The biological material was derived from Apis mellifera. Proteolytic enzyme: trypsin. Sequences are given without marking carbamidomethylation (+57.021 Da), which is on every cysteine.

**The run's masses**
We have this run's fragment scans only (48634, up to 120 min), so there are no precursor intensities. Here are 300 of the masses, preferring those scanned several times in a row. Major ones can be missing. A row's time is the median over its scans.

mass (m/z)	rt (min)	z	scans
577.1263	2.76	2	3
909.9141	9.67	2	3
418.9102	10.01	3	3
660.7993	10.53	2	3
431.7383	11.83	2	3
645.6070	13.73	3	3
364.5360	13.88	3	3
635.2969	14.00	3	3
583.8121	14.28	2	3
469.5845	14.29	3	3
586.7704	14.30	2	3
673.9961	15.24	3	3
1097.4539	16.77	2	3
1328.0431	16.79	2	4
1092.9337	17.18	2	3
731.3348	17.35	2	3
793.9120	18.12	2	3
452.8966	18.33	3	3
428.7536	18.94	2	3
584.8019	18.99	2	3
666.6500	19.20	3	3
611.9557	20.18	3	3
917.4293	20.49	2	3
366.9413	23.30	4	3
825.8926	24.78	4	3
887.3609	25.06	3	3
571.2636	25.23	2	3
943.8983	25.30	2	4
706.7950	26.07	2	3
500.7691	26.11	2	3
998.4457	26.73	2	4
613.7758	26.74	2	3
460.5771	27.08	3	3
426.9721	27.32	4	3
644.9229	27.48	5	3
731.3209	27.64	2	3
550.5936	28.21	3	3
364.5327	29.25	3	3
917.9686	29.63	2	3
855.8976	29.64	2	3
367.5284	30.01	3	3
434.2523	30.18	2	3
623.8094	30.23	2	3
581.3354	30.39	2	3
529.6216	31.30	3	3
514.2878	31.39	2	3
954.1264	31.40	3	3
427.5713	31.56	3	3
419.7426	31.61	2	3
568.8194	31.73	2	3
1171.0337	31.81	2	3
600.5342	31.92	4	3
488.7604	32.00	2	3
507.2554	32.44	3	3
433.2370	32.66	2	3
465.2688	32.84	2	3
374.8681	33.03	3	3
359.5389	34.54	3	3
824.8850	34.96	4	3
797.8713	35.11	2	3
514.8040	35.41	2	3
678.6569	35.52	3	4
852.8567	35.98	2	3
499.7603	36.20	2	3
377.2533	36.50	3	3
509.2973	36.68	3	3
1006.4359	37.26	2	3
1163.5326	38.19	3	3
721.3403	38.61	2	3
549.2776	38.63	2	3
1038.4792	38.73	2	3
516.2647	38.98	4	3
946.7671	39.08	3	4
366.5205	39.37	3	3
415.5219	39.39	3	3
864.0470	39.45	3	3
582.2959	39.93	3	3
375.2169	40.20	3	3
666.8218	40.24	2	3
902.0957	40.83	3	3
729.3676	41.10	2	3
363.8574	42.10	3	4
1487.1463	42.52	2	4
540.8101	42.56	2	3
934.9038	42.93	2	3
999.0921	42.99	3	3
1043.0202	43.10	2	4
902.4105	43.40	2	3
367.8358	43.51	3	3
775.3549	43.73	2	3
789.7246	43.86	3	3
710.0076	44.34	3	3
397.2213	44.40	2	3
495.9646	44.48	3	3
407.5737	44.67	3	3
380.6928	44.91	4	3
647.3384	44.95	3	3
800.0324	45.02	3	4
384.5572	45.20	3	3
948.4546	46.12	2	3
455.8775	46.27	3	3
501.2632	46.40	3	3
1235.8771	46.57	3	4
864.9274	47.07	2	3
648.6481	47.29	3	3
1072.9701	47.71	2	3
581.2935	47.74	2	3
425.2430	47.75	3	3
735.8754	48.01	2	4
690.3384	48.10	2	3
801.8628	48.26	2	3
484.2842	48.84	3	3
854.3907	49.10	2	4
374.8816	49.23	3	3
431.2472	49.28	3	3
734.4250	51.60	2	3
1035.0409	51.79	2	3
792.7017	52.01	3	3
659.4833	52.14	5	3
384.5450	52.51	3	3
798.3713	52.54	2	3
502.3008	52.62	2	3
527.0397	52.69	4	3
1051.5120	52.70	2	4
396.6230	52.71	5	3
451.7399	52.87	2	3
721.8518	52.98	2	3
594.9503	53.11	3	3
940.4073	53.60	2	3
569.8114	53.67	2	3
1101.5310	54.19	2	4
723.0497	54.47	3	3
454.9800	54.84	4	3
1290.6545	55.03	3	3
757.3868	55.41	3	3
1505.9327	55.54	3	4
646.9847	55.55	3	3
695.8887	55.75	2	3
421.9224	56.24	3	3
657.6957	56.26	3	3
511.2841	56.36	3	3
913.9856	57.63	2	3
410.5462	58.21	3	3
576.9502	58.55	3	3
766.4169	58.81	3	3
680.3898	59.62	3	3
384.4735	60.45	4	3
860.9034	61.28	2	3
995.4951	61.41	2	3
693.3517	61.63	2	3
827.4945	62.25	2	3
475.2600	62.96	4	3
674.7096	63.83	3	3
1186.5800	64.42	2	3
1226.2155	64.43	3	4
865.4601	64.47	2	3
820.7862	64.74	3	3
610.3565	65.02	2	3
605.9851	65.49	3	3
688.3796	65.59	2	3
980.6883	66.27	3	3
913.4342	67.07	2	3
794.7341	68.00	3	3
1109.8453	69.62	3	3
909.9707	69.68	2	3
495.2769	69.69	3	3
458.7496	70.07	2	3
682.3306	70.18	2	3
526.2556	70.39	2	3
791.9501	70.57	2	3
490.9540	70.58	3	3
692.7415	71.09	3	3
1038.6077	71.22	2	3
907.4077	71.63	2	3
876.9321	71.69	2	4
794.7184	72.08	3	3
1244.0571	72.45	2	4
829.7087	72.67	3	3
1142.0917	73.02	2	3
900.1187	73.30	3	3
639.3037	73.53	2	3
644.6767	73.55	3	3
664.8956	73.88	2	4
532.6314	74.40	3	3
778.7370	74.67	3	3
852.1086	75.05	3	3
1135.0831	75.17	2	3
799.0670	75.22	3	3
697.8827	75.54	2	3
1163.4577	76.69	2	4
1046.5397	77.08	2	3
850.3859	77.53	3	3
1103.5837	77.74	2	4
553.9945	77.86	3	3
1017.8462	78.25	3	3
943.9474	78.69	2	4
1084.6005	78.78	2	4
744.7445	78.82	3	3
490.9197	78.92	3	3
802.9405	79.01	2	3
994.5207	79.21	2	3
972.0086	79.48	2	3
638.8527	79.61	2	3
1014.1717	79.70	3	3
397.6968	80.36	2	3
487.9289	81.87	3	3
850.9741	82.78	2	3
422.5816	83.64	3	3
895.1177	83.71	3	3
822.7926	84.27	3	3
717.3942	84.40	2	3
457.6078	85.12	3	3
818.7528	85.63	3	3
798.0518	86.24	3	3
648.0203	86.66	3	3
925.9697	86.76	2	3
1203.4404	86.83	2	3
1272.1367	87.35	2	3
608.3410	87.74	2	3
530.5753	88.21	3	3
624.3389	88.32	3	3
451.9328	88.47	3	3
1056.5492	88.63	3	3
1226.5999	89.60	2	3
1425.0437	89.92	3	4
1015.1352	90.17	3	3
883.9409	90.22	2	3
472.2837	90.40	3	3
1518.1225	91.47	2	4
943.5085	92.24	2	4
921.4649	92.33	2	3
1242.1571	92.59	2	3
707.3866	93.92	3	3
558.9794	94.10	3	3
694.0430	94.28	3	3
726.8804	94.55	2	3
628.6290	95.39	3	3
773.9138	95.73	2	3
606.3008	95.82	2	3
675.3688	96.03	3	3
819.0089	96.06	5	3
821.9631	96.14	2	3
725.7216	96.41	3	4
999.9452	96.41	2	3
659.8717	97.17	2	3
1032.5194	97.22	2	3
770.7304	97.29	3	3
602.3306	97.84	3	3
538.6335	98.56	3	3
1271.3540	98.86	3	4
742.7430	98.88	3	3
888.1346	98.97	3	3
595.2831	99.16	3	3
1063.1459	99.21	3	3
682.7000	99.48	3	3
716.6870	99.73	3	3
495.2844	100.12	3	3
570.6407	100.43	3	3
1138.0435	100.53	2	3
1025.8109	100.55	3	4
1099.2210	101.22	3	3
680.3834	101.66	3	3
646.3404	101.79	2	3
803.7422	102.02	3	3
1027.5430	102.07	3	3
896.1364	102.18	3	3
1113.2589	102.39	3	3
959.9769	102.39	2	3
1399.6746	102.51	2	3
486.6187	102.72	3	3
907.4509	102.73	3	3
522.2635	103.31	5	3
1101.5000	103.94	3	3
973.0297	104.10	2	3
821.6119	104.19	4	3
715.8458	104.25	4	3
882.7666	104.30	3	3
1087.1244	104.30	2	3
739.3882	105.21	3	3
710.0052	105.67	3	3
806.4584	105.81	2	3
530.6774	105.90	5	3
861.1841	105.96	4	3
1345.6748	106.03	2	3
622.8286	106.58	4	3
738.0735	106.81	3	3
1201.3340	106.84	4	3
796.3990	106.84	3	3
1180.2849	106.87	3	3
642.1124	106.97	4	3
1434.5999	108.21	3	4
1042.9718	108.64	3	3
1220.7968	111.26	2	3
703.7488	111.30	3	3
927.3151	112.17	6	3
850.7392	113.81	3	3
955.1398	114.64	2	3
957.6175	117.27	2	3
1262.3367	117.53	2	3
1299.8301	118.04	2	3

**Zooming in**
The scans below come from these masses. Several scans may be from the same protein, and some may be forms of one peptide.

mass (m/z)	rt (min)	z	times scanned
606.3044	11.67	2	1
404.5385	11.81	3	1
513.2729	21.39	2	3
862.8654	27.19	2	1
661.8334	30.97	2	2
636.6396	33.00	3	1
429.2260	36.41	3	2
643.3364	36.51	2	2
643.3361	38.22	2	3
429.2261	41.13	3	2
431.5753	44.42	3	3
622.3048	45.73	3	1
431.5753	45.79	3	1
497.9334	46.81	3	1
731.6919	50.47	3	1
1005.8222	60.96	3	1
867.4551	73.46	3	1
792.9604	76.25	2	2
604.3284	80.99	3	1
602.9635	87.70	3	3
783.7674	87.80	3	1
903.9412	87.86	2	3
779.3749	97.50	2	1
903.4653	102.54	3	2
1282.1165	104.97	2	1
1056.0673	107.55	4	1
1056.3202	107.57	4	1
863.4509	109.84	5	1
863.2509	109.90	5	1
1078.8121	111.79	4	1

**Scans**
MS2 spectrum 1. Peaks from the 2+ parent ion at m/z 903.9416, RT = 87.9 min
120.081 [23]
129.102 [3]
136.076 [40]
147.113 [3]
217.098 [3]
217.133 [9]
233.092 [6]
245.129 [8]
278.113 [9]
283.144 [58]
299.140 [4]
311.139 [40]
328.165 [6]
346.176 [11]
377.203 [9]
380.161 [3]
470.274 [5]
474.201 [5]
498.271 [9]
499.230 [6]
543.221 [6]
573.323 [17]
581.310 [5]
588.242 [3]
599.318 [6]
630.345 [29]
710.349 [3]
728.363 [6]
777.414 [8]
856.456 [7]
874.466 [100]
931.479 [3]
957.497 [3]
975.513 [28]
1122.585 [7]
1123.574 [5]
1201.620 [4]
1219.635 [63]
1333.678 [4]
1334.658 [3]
Marked peaks:
y1	147.11
y3	377.20
y5	573.32
y6	630.35
y7	777.41
y8	874.47
y9	975.51
y10	1122.59
y11	1219.64
y12	1333.68
b2	311.14
b3	474.20
b4	588.24
y1-H2O	129.10
y8-H2O	856.46
y9-H2O	957.50
y11-H2O	1201.62
a2	283.14
int(PF-CO)	217.13
int(PF)	245.13
int(YN)	278.11
int(PFT-H2O)	328.17
int(PFT)	346.18
int(PFGPV)	498.27
int(PFGPVT)	599.32
immonium F	120.08
immonium Y	136.08
Proposed sequence: FYYNPFTPFGPVTEK
Probability: 99%
From: Carboxylic ester hydrolase (Jhe, Q76LA5)

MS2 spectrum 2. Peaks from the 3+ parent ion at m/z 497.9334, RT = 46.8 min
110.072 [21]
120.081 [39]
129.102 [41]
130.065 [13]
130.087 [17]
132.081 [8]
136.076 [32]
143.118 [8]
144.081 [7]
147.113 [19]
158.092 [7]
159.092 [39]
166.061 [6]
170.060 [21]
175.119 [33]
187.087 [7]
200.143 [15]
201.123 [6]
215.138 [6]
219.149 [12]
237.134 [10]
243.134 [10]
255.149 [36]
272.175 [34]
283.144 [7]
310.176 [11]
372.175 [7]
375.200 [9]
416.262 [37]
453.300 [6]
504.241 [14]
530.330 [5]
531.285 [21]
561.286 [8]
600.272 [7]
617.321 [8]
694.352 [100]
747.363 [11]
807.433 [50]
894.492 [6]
Marked peaks:
y1	147.11
b5	600.27
y1-H2O	129.10
y1-NH3	130.09
immonium Y	136.08
Proposed sequence: ERGEQLAVEYGIK
Probability: 60%
Not ruled out: IGSGSYATVYKAFK (prob. 10%); other (prob. 30%)
From: Ras-related protein Rab-8A isoform X1 (LOC100576085, A0A7M7SQB9), if the peptide is right

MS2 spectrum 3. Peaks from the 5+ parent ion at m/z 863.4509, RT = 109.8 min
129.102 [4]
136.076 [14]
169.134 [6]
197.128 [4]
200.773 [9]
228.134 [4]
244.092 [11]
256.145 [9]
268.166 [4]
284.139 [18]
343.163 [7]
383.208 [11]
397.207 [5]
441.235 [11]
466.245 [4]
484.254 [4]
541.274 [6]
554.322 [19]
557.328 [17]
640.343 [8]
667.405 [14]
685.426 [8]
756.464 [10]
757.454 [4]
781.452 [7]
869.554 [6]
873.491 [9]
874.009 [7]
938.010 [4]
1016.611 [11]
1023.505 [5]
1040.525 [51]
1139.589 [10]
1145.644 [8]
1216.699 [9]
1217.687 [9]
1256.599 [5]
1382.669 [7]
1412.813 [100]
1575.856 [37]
Marked peaks:
y5	557.33
y6	685.43
y7	756.46
y8	869.55
y9	1016.61
y10	1145.64
y11	1216.70
y13	1412.81
y14	1575.86
y16++	873.49
y17++	938.01
b4	441.24
b5	554.32
b6	667.41
b7	781.45
b10	1040.53
b11	1139.59
b13	1382.67
y1-H2O	129.10
b10-NH3	1023.51
int(VP-CO)	169.13
int(VP)	197.13
int(IN)	228.13
int(QD)	244.09
int(PW-CO)	256.15
int(PVA)	268.17
int(PW)	284.14
int(DVQ)	343.16
int(VPW)	383.21
int(PVAE)	397.21
int(PWVT)	484.25
int(PWVTG)	541.27
int(PWVTGV)	640.34
immonium Y	136.08
Proposed sequence: TPIEIINSGDVQDVPWVTGVTSEEGLYPVAEFIAKPEALK isolated at M+1
Probability: 90%
From: Carboxylic ester hydrolase (Jhe, Q76LA5)

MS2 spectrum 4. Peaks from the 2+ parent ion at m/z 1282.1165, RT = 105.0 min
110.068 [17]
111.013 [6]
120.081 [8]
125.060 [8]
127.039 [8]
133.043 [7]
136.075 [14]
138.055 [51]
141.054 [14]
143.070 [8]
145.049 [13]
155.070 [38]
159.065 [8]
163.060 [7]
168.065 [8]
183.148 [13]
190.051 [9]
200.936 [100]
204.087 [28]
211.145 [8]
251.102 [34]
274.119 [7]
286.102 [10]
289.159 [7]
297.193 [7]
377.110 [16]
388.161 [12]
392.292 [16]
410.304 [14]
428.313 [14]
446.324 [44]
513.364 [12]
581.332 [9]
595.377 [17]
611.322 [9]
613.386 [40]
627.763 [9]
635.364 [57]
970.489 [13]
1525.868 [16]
Marked peaks: none
Proposed sequence: no peptide assigned

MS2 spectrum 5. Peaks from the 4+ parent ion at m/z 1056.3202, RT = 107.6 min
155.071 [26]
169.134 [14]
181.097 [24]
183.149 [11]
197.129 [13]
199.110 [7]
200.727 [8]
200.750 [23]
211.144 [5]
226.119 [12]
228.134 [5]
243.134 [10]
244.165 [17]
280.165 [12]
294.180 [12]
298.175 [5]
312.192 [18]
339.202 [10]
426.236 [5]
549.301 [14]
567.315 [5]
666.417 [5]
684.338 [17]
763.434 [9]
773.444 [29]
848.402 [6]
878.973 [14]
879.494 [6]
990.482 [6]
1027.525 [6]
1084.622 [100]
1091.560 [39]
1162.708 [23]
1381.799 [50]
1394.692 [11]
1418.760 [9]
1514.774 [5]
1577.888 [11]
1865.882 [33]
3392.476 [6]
Marked peaks:
y7	773.44
y10	1084.62
y13	1381.80
y15	1577.89
b6	684.34
b17	1865.88
int(TPV-H2O)	280.17
int(PVP)	294.18
int(TPV)	298.18
int(TPL)	312.19
int(PGTPLT)	567.32
Proposed sequence: MPINIDPGVHSSFNLDQLVPGTPLTPVPTVPTLPTISEVK isolated at M+1
Probability: 60%
Not ruled out: other (prob. 40%)
From: Monocarboxylate transporter 3 isoform X1 (LOC725015, A0A7M7L7C8), if the peptide is right

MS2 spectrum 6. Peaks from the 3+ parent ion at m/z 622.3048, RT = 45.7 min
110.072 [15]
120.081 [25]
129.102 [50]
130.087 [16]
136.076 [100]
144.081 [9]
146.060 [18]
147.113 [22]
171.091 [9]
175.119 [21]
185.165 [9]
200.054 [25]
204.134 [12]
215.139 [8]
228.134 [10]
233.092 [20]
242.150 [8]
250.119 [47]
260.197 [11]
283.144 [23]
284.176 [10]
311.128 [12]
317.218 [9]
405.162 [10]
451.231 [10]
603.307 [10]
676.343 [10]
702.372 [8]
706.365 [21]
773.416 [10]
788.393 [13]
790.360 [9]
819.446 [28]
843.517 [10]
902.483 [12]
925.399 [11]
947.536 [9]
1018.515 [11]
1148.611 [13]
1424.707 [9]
Marked peaks:
y1	147.11
y2	260.20
y6	706.37
y7	819.45
y8	947.54
y10	1148.61
y12	1424.71
y1-H2O	129.10
y1-NH3	130.09
a2	250.12
int(TL)	215.14
immonium F	120.08
immonium Y	136.08
Proposed sequence: NYYFESNKIDETTLK
Probability: 99%
From: Carboxylic ester hydrolase (Jhe, Q76LA5)

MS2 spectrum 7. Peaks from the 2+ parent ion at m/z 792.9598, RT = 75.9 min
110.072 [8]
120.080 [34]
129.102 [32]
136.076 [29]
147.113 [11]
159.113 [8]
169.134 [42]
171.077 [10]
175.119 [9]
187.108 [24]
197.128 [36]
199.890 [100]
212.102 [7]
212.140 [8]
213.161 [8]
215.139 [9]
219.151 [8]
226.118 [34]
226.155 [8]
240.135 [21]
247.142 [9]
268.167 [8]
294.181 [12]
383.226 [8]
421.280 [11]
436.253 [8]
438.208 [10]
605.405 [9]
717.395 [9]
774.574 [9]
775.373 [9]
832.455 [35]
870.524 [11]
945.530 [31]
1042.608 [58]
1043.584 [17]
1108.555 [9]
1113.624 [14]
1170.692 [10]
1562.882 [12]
Marked peaks: none
Proposed sequence: no reliable match

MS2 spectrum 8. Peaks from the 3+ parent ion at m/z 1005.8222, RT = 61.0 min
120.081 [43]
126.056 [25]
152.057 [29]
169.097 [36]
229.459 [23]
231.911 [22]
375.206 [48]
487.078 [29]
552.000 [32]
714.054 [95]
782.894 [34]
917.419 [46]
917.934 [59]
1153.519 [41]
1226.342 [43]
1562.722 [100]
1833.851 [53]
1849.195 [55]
Marked peaks: none
Proposed sequence: no peptide assigned

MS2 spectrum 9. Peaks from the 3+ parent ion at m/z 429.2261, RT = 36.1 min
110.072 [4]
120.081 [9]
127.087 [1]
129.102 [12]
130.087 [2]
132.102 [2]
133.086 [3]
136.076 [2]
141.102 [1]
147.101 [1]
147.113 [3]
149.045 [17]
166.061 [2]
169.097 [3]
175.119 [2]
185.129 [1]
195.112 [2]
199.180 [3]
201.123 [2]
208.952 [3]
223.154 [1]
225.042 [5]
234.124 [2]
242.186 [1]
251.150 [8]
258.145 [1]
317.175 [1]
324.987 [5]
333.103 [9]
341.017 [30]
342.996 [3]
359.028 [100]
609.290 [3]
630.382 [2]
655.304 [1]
Marked peaks:
y1	132.10
b2	251.15
b6	655.30
a2	223.15
immonium H	110.07
Proposed sequence: LHTSDTLKEEL
Probability: 90%
From: Carboxylic ester hydrolase (Jhe, Q76LA5)

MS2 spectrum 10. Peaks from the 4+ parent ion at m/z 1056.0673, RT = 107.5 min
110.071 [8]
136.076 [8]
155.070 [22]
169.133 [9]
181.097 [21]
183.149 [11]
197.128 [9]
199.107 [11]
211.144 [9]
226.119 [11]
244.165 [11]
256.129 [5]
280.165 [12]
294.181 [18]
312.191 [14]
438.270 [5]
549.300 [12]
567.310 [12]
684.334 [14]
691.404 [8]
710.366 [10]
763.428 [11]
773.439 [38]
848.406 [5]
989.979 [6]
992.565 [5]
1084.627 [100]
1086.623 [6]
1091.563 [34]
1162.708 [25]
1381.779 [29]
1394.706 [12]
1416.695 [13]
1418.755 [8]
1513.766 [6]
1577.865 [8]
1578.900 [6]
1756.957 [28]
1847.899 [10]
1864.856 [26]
Marked peaks:
y7	773.44
y10	1084.63
y13	1381.78
y13++	691.40
b6	684.33
b18++	989.98
b17-H2O	1847.90
int(PGT)	256.13
int(PVP)	294.18
int(TPL)	312.19
int(PINI)	438.27
int(PGTPLT)	567.31
immonium H	110.07
Proposed sequence: MPINIDPGVHSSFNLDQLVPGTPLTPVPTVPTLPTISEVK
Probability: 60%
Not ruled out: other (prob. 40%)
From: Monocarboxylate transporter 3 isoform X1 (LOC725015, A0A7M7L7C8), if the peptide is right

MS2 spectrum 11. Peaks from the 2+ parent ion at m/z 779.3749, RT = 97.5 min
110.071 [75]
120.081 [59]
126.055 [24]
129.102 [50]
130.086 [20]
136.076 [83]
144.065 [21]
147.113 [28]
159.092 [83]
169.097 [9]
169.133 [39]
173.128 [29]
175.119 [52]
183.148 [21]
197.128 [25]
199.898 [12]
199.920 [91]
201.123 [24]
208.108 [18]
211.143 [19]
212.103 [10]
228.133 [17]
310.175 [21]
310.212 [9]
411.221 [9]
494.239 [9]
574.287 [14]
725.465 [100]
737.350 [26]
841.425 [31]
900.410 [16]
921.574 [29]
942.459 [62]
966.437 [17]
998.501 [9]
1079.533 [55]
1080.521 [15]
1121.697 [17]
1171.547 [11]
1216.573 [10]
Marked peaks:
y1	147.11
y2	310.18
y3	411.22
y4	574.29
y5	737.35
y6	900.41
y1-H2O	129.10
y1-NH3	130.09
b2-H2O	208.11
b4-NH3	494.24
immonium F	120.08
immonium Y	136.08
immonium W	159.09
Proposed sequence: QPVWFYYYTYK
Probability: 99%
From: Carboxylic ester hydrolase (Jhe, Q76LA5)

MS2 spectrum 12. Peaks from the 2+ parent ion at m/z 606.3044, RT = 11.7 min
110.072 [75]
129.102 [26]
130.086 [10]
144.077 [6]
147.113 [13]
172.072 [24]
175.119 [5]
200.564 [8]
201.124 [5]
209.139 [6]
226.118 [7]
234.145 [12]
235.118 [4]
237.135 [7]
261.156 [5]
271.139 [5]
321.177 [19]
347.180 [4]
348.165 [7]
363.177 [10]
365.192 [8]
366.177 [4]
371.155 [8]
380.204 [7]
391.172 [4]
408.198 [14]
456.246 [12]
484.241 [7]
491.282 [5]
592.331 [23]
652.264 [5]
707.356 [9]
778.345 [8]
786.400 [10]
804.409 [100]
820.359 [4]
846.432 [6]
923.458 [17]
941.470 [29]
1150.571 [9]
Marked peaks:
y1	147.11
y2	261.16
y8	846.43
b3	366.18
b6	652.26
y1-H2O	129.10
y1-NH3	130.09
b3-H2O	348.17
b8-H2O	820.36
a2	201.12
immonium H	110.07
Proposed sequence: DIHGNDVSLNK
Probability: 90%
From: Glutathione peroxidase (726269, A0A7M7L1N9)

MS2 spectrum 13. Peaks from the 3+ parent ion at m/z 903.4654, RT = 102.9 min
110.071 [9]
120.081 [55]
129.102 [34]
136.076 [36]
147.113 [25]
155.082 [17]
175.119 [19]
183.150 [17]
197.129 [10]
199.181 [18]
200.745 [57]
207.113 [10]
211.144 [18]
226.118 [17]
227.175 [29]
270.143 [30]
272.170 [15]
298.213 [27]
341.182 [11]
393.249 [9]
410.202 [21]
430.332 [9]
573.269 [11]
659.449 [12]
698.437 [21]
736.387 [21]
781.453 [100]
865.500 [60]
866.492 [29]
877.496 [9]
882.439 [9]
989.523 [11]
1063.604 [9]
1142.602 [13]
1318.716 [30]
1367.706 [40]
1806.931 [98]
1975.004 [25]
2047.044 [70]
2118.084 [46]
Marked peaks:
y1	147.11
y3	393.25
y3++	197.13
y7	877.50
y9	1063.60
y12	1318.72
b2	227.18
b3	298.21
y1-H2O	129.10
a2	199.18
immonium F	120.08
Proposed sequence: ILAFPSNEFGGQEPGTSVEILEFVK
Probability: 90%
From: Glutathione peroxidase (726269, A0A7M7L1N9)

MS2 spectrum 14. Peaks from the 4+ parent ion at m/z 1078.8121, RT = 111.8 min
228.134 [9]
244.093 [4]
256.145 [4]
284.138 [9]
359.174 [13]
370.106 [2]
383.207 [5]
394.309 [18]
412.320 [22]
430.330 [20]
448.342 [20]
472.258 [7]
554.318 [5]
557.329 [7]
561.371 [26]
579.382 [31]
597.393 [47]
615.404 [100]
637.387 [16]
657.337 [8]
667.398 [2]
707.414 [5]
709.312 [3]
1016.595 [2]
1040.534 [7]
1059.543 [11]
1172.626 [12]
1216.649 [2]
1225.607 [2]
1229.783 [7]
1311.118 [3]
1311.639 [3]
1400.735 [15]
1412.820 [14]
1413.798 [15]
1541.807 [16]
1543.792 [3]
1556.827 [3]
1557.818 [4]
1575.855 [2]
Marked peaks:
y5	557.33
y9	1016.60
y13	1412.82
y14	1575.86
b5	554.32
b6	667.40
b10	1040.53
y23-NH3++	1216.65
Proposed sequence: TPIEIINSGDVQDVPWVTGVTSEEGLYPVAEFIAKPEALK
Probability: 60%
Not ruled out: other (prob. 40%)
From: Carboxylic ester hydrolase (Jhe, Q76LA5), if the peptide is right

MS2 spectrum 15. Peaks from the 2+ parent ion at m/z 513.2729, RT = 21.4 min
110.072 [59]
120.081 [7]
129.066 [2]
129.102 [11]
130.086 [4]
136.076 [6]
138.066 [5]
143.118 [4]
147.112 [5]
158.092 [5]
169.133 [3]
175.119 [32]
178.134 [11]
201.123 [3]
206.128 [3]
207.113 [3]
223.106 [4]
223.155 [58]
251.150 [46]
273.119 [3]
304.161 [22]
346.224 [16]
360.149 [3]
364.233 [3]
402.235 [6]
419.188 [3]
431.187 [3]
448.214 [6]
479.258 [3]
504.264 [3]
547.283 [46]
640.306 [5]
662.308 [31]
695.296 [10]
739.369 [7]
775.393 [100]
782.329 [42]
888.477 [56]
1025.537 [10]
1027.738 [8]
Marked peaks:
y1	175.12
y4	448.21
y5	547.28
y6	662.31
y7	775.39
y8	888.48
b2	251.15
b3	364.23
b4	479.26
y1-NH3	158.09
y2-NH3	273.12
y3-NH3	360.15
y4-NH3	431.19
b3-H2O	346.22
a2	223.16
p-H2O++	504.26
p	1025.54
immonium H	110.07
Proposed sequence: HLIDVASDR
Probability: 99%
From: Carboxylic ester hydrolase (Jhe, Q76LA5)

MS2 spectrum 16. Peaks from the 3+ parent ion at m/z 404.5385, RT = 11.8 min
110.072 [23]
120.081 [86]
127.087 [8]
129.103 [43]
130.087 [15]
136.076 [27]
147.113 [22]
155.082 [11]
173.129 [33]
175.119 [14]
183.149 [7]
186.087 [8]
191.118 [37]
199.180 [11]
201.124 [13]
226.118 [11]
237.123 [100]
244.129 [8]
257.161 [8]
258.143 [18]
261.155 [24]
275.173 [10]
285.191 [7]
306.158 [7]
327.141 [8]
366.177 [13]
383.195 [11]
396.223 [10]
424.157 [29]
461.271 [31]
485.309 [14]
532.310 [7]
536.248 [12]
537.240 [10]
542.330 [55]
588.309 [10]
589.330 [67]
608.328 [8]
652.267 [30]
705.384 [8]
Same neutral mass as scan 12, at another charge and at about the same time. Recurring here: scan 12's b3, b6, y1 and y2.
Marked peaks:
y1	147.11
y2	261.16
y4	461.27
b3	366.18
b5	537.24
b6	652.27
y1-H2O	129.10
y1-NH3	130.09
y2-NH3	244.13
y5-H2O	542.33
a2	201.12
int(HGND)	424.16
immonium H	110.07
Proposed sequence: DIHGNDVSLNK
Probability: 99%
From: Glutathione peroxidase (726269, A0A7M7L1N9)

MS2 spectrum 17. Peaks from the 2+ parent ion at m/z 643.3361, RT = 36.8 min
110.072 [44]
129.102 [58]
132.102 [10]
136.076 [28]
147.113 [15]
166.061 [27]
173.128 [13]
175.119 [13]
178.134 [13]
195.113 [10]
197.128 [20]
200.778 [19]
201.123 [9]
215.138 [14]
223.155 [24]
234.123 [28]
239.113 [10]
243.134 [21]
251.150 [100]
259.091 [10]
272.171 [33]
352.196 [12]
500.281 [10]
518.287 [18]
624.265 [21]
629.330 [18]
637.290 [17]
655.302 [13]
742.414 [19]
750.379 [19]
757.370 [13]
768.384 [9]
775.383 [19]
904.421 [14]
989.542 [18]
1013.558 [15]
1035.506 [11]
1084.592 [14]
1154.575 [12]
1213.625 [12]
Same neutral mass as scan 9, in a different charge state. The peaks in common include scan 9's b2, b6 and y1.
Marked peaks:
y1	132.10
y4	518.29
y9	1035.51
b2	251.15
b3	352.20
b6	655.30
b7	768.38
b10	1154.58
y2-H2O	243.13
y4-H2O	500.28
b6-H2O	637.29
b7-H2O	750.38
a2	223.16
immonium H	110.07
Proposed sequence: LHTSDTLKEEL
Probability: 99%
From: Carboxylic ester hydrolase (Jhe, Q76LA5)

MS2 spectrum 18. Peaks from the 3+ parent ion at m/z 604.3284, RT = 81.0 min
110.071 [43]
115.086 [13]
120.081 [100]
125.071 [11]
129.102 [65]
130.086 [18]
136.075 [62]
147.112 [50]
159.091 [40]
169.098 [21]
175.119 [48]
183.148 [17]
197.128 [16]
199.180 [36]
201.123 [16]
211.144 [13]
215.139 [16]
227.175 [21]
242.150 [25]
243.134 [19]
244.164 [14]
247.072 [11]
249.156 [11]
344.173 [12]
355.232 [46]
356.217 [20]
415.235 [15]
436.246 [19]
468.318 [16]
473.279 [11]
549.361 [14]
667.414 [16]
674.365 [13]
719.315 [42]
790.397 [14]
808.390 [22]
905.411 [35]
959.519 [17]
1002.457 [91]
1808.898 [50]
Marked peaks:
y1	147.11
y7	905.41
y8	1002.46
b2	227.18
b3	355.23
b4	468.32
y1-H2O	129.10
y1-NH3	130.09
a2	199.18
int(ILE)	356.22
immonium W	159.09
Proposed sequence: ILQILEVPWNNNETK
Probability: 90%
From: Phenylalanine--tRNA ligase beta subunit (551101, A0A7M7IP86)

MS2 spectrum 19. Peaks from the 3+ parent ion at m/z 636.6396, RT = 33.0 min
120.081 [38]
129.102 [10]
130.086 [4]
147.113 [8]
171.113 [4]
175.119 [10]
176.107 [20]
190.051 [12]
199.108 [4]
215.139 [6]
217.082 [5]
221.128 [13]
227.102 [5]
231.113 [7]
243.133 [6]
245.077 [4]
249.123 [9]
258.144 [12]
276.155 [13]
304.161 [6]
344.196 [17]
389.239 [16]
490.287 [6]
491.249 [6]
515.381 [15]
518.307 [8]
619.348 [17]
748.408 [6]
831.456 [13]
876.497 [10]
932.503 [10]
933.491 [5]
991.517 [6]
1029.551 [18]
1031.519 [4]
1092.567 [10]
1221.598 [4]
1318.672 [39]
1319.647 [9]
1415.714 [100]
Marked peaks:
y1	175.12
y4	518.31
y5	619.35
y7	876.50
y8	991.52
y9	1092.57
y10	1221.60
y11	1318.67
y12	1415.71
b2	249.12
b2-H2O	231.11
a2	221.13
int(TP-CO)	171.11
int(TP)	199.11
int(TD)	217.08
int(EP)	227.10
int(DE)	245.08
int(KE)	258.14
int(PFV)	344.20
immonium F	120.08
Proposed sequence: FTDEPPETDKETPFVR
Probability: 99%
From: Protein lap4 isoform X1 (LOC413669, A0A7M7L6E8)

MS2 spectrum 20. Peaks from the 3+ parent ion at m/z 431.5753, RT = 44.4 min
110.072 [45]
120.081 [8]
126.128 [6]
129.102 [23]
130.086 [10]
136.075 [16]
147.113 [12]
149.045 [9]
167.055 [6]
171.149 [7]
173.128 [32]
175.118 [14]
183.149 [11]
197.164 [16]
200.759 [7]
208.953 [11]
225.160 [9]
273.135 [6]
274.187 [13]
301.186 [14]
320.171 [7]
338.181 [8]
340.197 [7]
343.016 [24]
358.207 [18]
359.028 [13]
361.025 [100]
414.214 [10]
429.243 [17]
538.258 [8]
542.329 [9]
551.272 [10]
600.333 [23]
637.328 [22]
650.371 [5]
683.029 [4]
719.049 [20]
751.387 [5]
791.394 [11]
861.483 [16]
Marked peaks:
y1	147.11
y3	301.19
y4	358.21
y5	429.24
y6	542.33
y7++	340.20
b3	338.18
b6	751.39
y1-H2O	129.10
y1-NH3	130.09
b3-H2O	320.17
a2	173.13
int(LHY)	414.21
int(HYLH)	551.27
immonium H	110.07
immonium Y	136.08
Proposed sequence: SLHYLHIAGPGK
Probability: 99%
From: Carboxylic ester hydrolase (Jhe, Q76LA5)

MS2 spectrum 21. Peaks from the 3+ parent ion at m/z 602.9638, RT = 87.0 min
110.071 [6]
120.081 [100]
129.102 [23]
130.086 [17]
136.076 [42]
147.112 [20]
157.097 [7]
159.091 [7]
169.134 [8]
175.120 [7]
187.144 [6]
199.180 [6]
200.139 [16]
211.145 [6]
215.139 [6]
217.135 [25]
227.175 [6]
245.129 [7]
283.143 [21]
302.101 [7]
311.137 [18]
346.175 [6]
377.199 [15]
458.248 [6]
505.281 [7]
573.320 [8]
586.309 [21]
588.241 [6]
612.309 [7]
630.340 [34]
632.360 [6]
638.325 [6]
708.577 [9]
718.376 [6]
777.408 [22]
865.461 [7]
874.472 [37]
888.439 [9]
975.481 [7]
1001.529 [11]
The same neutral mass as scan 1, in a different charge state. Recurring here: that scan's b2, b4, y1, y3, y5, y6 and y7.
Marked peaks:
y1	147.11
y3	377.20
y5	573.32
y6	630.34
y7	777.41
b2	311.14
b4	588.24
y1-H2O	129.10
y1-NH3	130.09
a2	283.14
int(PF)	245.13
int(PFT)	346.18
immonium F	120.08
immonium Y	136.08
Proposed sequence: FYYNPFTPFGPVTEK
Probability: 99%
From: Carboxylic ester hydrolase (Jhe, Q76LA5)

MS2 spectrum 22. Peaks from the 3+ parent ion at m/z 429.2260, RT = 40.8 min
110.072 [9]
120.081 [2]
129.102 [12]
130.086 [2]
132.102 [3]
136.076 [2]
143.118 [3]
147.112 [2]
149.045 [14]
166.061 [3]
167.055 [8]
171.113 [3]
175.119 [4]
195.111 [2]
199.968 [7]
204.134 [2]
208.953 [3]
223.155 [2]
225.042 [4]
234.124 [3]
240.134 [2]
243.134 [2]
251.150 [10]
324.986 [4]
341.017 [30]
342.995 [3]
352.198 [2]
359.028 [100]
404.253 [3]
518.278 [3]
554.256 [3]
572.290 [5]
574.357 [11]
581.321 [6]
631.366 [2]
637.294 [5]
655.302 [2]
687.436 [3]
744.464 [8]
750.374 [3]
The same precursor as scan 9, but 5 min later. Recurring here: scan 9's b2, b6 and y1.
Marked peaks:
y1	132.10
y4	518.28
y5	631.37
b2	251.15
b3	352.20
b5	554.26
b6	655.30
y2-H2O	243.13
b6-H2O	637.29
b7-H2O	750.37
a2	223.16
immonium H	110.07
Proposed sequence: LHTSDTLKEEL
Probability: 99%
From: Carboxylic ester hydrolase (Jhe, Q76LA5)

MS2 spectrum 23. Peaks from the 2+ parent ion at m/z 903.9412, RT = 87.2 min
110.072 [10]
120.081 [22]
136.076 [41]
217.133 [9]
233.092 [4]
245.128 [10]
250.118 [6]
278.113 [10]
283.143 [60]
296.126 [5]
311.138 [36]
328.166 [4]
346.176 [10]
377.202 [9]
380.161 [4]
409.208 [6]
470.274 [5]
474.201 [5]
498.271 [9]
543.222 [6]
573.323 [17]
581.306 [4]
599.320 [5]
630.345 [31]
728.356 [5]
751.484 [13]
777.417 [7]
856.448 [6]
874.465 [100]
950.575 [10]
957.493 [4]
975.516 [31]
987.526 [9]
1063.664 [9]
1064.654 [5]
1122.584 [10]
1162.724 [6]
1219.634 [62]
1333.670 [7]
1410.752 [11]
The same precursor as scan 1. Recurring here: scan 1's y5, y6, y7, y8, y9, y10, y11 and y12.
Marked peaks:
y3	377.20
y5	573.32
y6	630.35
y7	777.42
y8	874.47
y9	975.52
y10	1122.58
y11	1219.63
y12	1333.67
b2	311.14
b3	474.20
y8-H2O	856.45
a2	283.14
int(PF-CO)	217.13
int(PF)	245.13
int(YN-CO)	250.12
int(YN)	278.11
int(PFT-H2O)	328.17
int(PFT)	346.18
int(PFGPV)	498.27
int(PFGPVT)	599.32
immonium F	120.08
immonium Y	136.08
Proposed sequence: FYYNPFTPFGPVTEK
Probability: 99%
From: Carboxylic ester hydrolase (Jhe, Q76LA5)

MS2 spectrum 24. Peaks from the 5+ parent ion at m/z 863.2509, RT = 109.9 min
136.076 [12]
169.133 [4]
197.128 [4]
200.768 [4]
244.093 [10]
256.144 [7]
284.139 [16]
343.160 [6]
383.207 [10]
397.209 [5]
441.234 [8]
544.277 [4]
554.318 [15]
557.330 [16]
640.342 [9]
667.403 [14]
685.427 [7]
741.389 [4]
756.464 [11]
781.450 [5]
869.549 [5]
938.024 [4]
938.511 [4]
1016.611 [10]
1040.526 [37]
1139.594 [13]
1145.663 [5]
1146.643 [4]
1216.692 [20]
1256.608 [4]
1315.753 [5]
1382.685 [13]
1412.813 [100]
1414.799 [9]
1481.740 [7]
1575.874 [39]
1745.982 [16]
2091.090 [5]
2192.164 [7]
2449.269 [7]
Marked peaks:
y5	557.33
y6	685.43
y7	756.46
y8	869.55
y9	1016.61
y10	1145.66
y11	1216.69
y12	1315.75
y13	1412.81
y14	1575.87
y16	1745.98
y17++	938.02
y19	2091.09
y20	2192.16
y23	2449.27
b4	441.23
b5	554.32
b6	667.40
b7	781.45
b10	1040.53
b11	1139.59
b13	1382.69
b14	1481.74
int(VP-CO)	169.13
int(VP)	197.13
int(QD)	244.09
int(PW-CO)	256.14
int(PW)	284.14
int(DVQ)	343.16
int(VPW)	383.21
int(PVAE)	397.21
int(PVAEF)	544.28
int(PWVTGV)	640.34
immonium Y	136.08
Proposed sequence: TPIEIINSGDVQDVPWVTGVTSEEGLYPVAEFIAKPEALK
Probability: 98%
From: Carboxylic ester hydrolase (Jhe, Q76LA5)

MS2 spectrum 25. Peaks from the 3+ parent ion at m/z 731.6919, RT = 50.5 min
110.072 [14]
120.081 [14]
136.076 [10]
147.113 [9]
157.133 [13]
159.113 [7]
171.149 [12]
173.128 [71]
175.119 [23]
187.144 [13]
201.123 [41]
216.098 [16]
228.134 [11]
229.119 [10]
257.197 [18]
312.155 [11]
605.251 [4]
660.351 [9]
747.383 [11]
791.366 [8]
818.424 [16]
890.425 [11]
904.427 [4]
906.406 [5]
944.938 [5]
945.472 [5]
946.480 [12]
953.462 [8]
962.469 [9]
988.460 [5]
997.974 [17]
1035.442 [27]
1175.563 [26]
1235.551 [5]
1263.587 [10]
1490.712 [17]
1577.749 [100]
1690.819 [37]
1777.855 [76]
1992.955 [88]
Marked peaks:
y1	175.12
y8	904.43
y10	1175.56
y13	1490.71
y14	1577.75
y15	1690.82
y16	1777.86
y17++	953.46
y18	1992.96
b2	201.12
y18-NH3++	988.46
b18-NH3++	944.94
a2	173.13
int(SQ)	216.10
int(LD)	229.12
Proposed sequence: SLSQSISSLDRDDEEAATLR
Probability: 90%
From: Protein lap4 isoform X1 (LOC413669, A0A7M7L6E8)

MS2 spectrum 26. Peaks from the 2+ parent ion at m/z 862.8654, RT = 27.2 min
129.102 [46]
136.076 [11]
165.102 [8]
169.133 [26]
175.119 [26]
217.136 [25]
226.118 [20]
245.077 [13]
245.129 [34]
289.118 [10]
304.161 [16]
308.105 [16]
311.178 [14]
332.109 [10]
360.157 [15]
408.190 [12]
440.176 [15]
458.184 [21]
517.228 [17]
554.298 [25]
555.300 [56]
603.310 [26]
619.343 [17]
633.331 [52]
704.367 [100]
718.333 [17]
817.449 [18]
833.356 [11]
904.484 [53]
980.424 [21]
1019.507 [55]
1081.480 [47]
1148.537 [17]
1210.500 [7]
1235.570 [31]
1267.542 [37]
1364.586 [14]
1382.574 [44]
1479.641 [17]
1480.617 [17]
Marked peaks:
y1	175.12
y2	304.16
y5	603.31
y6	718.33
y7	833.36
y8	980.42
y9	1081.48
y10	1210.50
y11	1267.54
y12	1382.57
b4	458.18
y12-H2O	1364.59
b4-H2O	440.18
Proposed sequence: [Acetyl]-GDKDGETFDDAVEER
Probability: 99%
From: Probable histone-binding protein Caf1 isoform X1 (552200, A0A7M7IS91)

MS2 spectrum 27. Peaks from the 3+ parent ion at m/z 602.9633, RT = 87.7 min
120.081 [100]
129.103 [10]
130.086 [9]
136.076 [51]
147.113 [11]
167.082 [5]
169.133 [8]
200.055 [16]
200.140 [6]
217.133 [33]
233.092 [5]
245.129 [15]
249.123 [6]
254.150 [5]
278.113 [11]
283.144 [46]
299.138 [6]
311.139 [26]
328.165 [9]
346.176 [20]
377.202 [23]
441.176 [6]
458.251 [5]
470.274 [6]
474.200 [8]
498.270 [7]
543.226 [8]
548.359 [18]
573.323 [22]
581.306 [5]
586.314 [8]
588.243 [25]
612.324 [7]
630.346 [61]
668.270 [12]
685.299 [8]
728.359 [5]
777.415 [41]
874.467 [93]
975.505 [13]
Same neutral mass as scan 23, in a different charge state. Shared peaks include that scan's b2, b3, y3, y5, y6, y7, y8 and y9.
Marked peaks:
y1	147.11
y3	377.20
y5	573.32
y6	630.35
y7	777.42
y8	874.47
y9	975.51
b2	311.14
b3	474.20
b4	588.24
b5	685.30
y1-H2O	129.10
y1-NH3	130.09
b5-NH3	668.27
a2	283.14
int(PF-CO)	217.13
int(PF)	245.13
int(FT)	249.12
int(GPV)	254.15
int(YN)	278.11
int(PFT-H2O)	328.17
int(PFT)	346.18
int(YYN)	441.18
int(PFGPV)	498.27
immonium F	120.08
immonium Y	136.08
Proposed sequence: FYYNPFTPFGPVTEK
Probability: 99%
From: Carboxylic ester hydrolase (Jhe, Q76LA5)

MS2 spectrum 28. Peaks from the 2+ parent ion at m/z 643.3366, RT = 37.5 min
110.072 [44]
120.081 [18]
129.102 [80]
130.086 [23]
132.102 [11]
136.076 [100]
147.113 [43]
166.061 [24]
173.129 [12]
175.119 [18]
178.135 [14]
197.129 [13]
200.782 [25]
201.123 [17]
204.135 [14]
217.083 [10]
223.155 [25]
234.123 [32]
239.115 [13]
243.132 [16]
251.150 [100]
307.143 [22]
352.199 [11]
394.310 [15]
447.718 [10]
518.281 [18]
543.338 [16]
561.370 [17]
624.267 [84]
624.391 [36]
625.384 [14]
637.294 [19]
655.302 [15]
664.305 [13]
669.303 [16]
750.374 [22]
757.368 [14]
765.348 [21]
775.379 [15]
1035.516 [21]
The same precursor as scan 17. The peaks in common include scan 17's b2, b3, b6, y1, y4 and y9.
Marked peaks:
y1	132.10
y4	518.28
y9	1035.52
b2	251.15
b3	352.20
b6	655.30
y2-H2O	243.13
b6-H2O	637.29
b7-H2O	750.37
a2	223.16
immonium H	110.07
Proposed sequence: LHTSDTLKEEL
Probability: 99%
From: Carboxylic ester hydrolase (Jhe, Q76LA5)

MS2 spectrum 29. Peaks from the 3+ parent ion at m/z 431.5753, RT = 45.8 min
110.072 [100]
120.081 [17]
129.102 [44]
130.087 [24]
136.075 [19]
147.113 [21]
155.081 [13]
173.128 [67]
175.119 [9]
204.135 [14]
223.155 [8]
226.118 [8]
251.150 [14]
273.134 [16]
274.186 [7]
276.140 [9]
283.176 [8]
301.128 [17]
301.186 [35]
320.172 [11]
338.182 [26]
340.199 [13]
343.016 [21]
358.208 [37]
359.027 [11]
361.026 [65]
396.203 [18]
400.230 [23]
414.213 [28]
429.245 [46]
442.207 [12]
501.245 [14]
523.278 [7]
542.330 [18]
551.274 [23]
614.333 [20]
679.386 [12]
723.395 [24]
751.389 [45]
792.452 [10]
The same precursor as scan 20. The peaks in common include scan 20's b3, b6, y1, y3, y4, y5, y6 and y7++.
Marked peaks:
y1	147.11
y2	204.14
y3	301.19
y4	358.21
y5	429.25
y6	542.33
y7	679.39
y7++	340.20
b3	338.18
b4	501.25
b5	614.33
b6	751.39
y1-H2O	129.10
y1-NH3	130.09
y3-H2O	283.18
b3-H2O	320.17
a2	173.13
a6	723.40
int(GP)	155.08
int(LH-CO)	223.16
int(AGP)	226.12
int(LH)	251.15
int(HY-CO)	273.13
int(HY)	301.13
int(LHY)	414.21
int(HYLH)	551.27
immonium H	110.07
immonium Y	136.08
Proposed sequence: SLHYLHIAGPGK
Probability: 99%
From: Carboxylic ester hydrolase (Jhe, Q76LA5)

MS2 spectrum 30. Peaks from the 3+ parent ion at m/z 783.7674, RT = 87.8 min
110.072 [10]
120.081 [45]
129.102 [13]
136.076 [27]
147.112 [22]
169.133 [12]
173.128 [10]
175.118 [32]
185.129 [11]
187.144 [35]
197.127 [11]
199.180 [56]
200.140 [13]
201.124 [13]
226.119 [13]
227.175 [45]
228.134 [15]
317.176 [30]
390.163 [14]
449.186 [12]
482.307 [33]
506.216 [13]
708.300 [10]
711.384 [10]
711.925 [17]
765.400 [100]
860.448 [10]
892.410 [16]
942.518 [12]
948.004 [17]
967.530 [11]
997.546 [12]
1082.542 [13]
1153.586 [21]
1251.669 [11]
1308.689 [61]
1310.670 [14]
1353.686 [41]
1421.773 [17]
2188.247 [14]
Marked peaks:
y1	175.12
y8	942.52
y11	1251.67
y12	1308.69
y13	1421.77
y13++	711.38
y18++	948.00
y19++	997.55
b2	227.18
a2	199.18
immonium H	110.07
Proposed sequence: LLEVN[Deamidated]GTSLLGATHQEAVNILR
Probability: 85%
Not ruled out: other (prob. 15%)
From: Protein lap4 isoform X1 (LOC413669, A0A7M7L6E8)

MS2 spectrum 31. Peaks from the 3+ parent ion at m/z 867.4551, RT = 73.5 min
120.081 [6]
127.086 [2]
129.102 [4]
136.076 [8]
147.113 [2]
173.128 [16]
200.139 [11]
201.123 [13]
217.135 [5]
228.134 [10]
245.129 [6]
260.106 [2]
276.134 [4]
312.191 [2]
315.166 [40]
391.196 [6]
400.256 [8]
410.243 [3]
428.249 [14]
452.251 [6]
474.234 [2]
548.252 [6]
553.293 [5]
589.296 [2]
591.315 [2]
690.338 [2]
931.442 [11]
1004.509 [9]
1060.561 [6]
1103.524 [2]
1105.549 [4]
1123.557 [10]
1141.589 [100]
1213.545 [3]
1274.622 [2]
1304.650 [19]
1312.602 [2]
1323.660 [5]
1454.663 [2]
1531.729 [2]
Marked peaks: none
Proposed sequence: unknown
Some peaks fit a peptide that may have been co-isolated: TVNLYPLTNYTFGTK (2+), giving y1 147.11, b2 201.12, b3 315.17, b4 428.25, y4 452.25, b5 591.32, y10 1141.59, y11 1304.65

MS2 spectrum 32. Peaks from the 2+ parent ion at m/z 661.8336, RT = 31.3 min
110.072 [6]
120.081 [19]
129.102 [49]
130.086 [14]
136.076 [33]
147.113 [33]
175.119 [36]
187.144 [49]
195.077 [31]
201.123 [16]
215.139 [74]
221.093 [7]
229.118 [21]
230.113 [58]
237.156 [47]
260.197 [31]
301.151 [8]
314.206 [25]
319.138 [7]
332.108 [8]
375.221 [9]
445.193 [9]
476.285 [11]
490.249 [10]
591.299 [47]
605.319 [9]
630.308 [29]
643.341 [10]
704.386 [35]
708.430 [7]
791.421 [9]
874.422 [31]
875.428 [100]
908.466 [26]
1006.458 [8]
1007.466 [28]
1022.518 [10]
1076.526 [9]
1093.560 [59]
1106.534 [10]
Marked peaks:
y1	147.11
y2	260.20
y3	375.22
y4	490.25
y5	591.30
y6	704.39
y8	908.47
y9	1022.52
y10	1093.56
b2	230.11
b3	301.15
y1-H2O	129.10
y1-NH3	130.09
y10-NH3	1076.53
int(NGF)	319.14
int(TDD)	332.11
int(ITDD)	445.19
immonium F	120.08
Proposed sequence: TQANGFITDDIK
Probability: 99%
From: Glutathione peroxidase (726269, A0A7M7L1N9)

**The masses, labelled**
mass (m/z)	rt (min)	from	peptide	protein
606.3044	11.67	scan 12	DIHGNDVSLNK	Glutathione peroxidase (A0A7M7L1N9)
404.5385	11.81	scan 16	DIHGNDVSLNK	Glutathione peroxidase (A0A7M7L1N9)
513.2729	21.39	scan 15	HLIDVASDR	Jhe
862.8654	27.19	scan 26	[Acetyl]-GDKDGETFDDAVEER	Probable histone-binding protein Caf1 isoform X1 (A0A7M7IS91)
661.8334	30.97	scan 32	TQANGFITDDIK	Glutathione peroxidase (A0A7M7L1N9)
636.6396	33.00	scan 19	FTDEPPETDKETPFVR	Protein lap4 isoform X1 (A0A7M7L6E8)
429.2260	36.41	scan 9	LHTSDTLKEEL	Jhe
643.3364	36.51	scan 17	LHTSDTLKEEL	Jhe
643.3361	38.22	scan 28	LHTSDTLKEEL	Jhe
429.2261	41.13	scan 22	LHTSDTLKEEL	Jhe
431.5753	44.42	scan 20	SLHYLHIAGPGK	Jhe
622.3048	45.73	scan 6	NYYFESNKIDETTLK	Jhe
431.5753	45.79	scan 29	SLHYLHIAGPGK	Jhe
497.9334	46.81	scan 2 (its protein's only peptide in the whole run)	ERGEQLAVEYGIK (uncertain)	Ras-related protein Rab-8A isoform X1 (A0A7M7SQB9), if the peptide is right (rests on one peptide)
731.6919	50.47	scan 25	SLSQSISSLDRDDEEAATLR	Protein lap4 isoform X1 (A0A7M7L6E8)
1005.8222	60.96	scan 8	not assigned	-
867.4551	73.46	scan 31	not assigned	-
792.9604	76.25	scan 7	not assigned	-
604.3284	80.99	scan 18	ILQILEVPWNNNETK	Phenylalanine--tRNA ligase beta subunit (A0A7M7IP86)
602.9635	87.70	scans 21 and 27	FYYNPFTPFGPVTEK	Jhe
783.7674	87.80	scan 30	LLEVN[Deamidated]GTSLLGATHQEAVNILR	Protein lap4 isoform X1 (A0A7M7L6E8)
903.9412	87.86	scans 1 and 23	FYYNPFTPFGPVTEK	Jhe
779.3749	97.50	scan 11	QPVWFYYYTYK	Jhe
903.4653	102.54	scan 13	ILAFPSNEFGGQEPGTSVEILEFVK	Glutathione peroxidase (A0A7M7L1N9)
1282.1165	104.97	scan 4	not assigned	-
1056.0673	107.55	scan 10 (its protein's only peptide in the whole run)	MPINIDPGVHSSFNLDQLVPGTPLTPVPTVPTLPTISEVK (uncertain)	Monocarboxylate transporter 3 isoform X1 (A0A7M7L7C8), if the peptide is right (rests on one peptide)
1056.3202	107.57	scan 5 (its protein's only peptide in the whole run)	MPINIDPGVHSSFNLDQLVPGTPLTPVPTVPTLPTISEVK isolated at M+1 (uncertain)	Monocarboxylate transporter 3 isoform X1 (A0A7M7L7C8), if the peptide is right (rests on one peptide)
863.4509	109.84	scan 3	TPIEIINSGDVQDVPWVTGVTSEEGLYPVAEFIAKPEALK isolated at M+1	Jhe
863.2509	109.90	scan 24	TPIEIINSGDVQDVPWVTGVTSEEGLYPVAEFIAKPEALK	Jhe
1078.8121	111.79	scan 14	TPIEIINSGDVQDVPWVTGVTSEEGLYPVAEFIAKPEALK (uncertain)	Jhe, if the peptide is right

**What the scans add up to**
- Scans 1, 3, 6, 9, 11, 15, 17, 20, 21, 22, 23, 24, 27, 28 and 29: 7 peptides of Carboxylic ester hydrolase (Jhe, Q76LA5). These scans cover residues 291-305, 319-358, 392-415, 434-444, 521-532 and 557-567 of its 567 residues. Scan 14 may belong here too.
- Scans 12, 13, 16 and 32: 3 peptides of Glutathione peroxidase (726269, A0A7M7L1N9). These scans cover residues 53-63, 103-127 and 155-166 of its 201 residues.
- Scans 19, 25 and 30: 3 peptides of Protein lap4 isoform X1 (LOC413669, A0A7M7L6E8). These scans cover residues 469-484, 1369-1390 and 1440-1459 of its 2057 residues.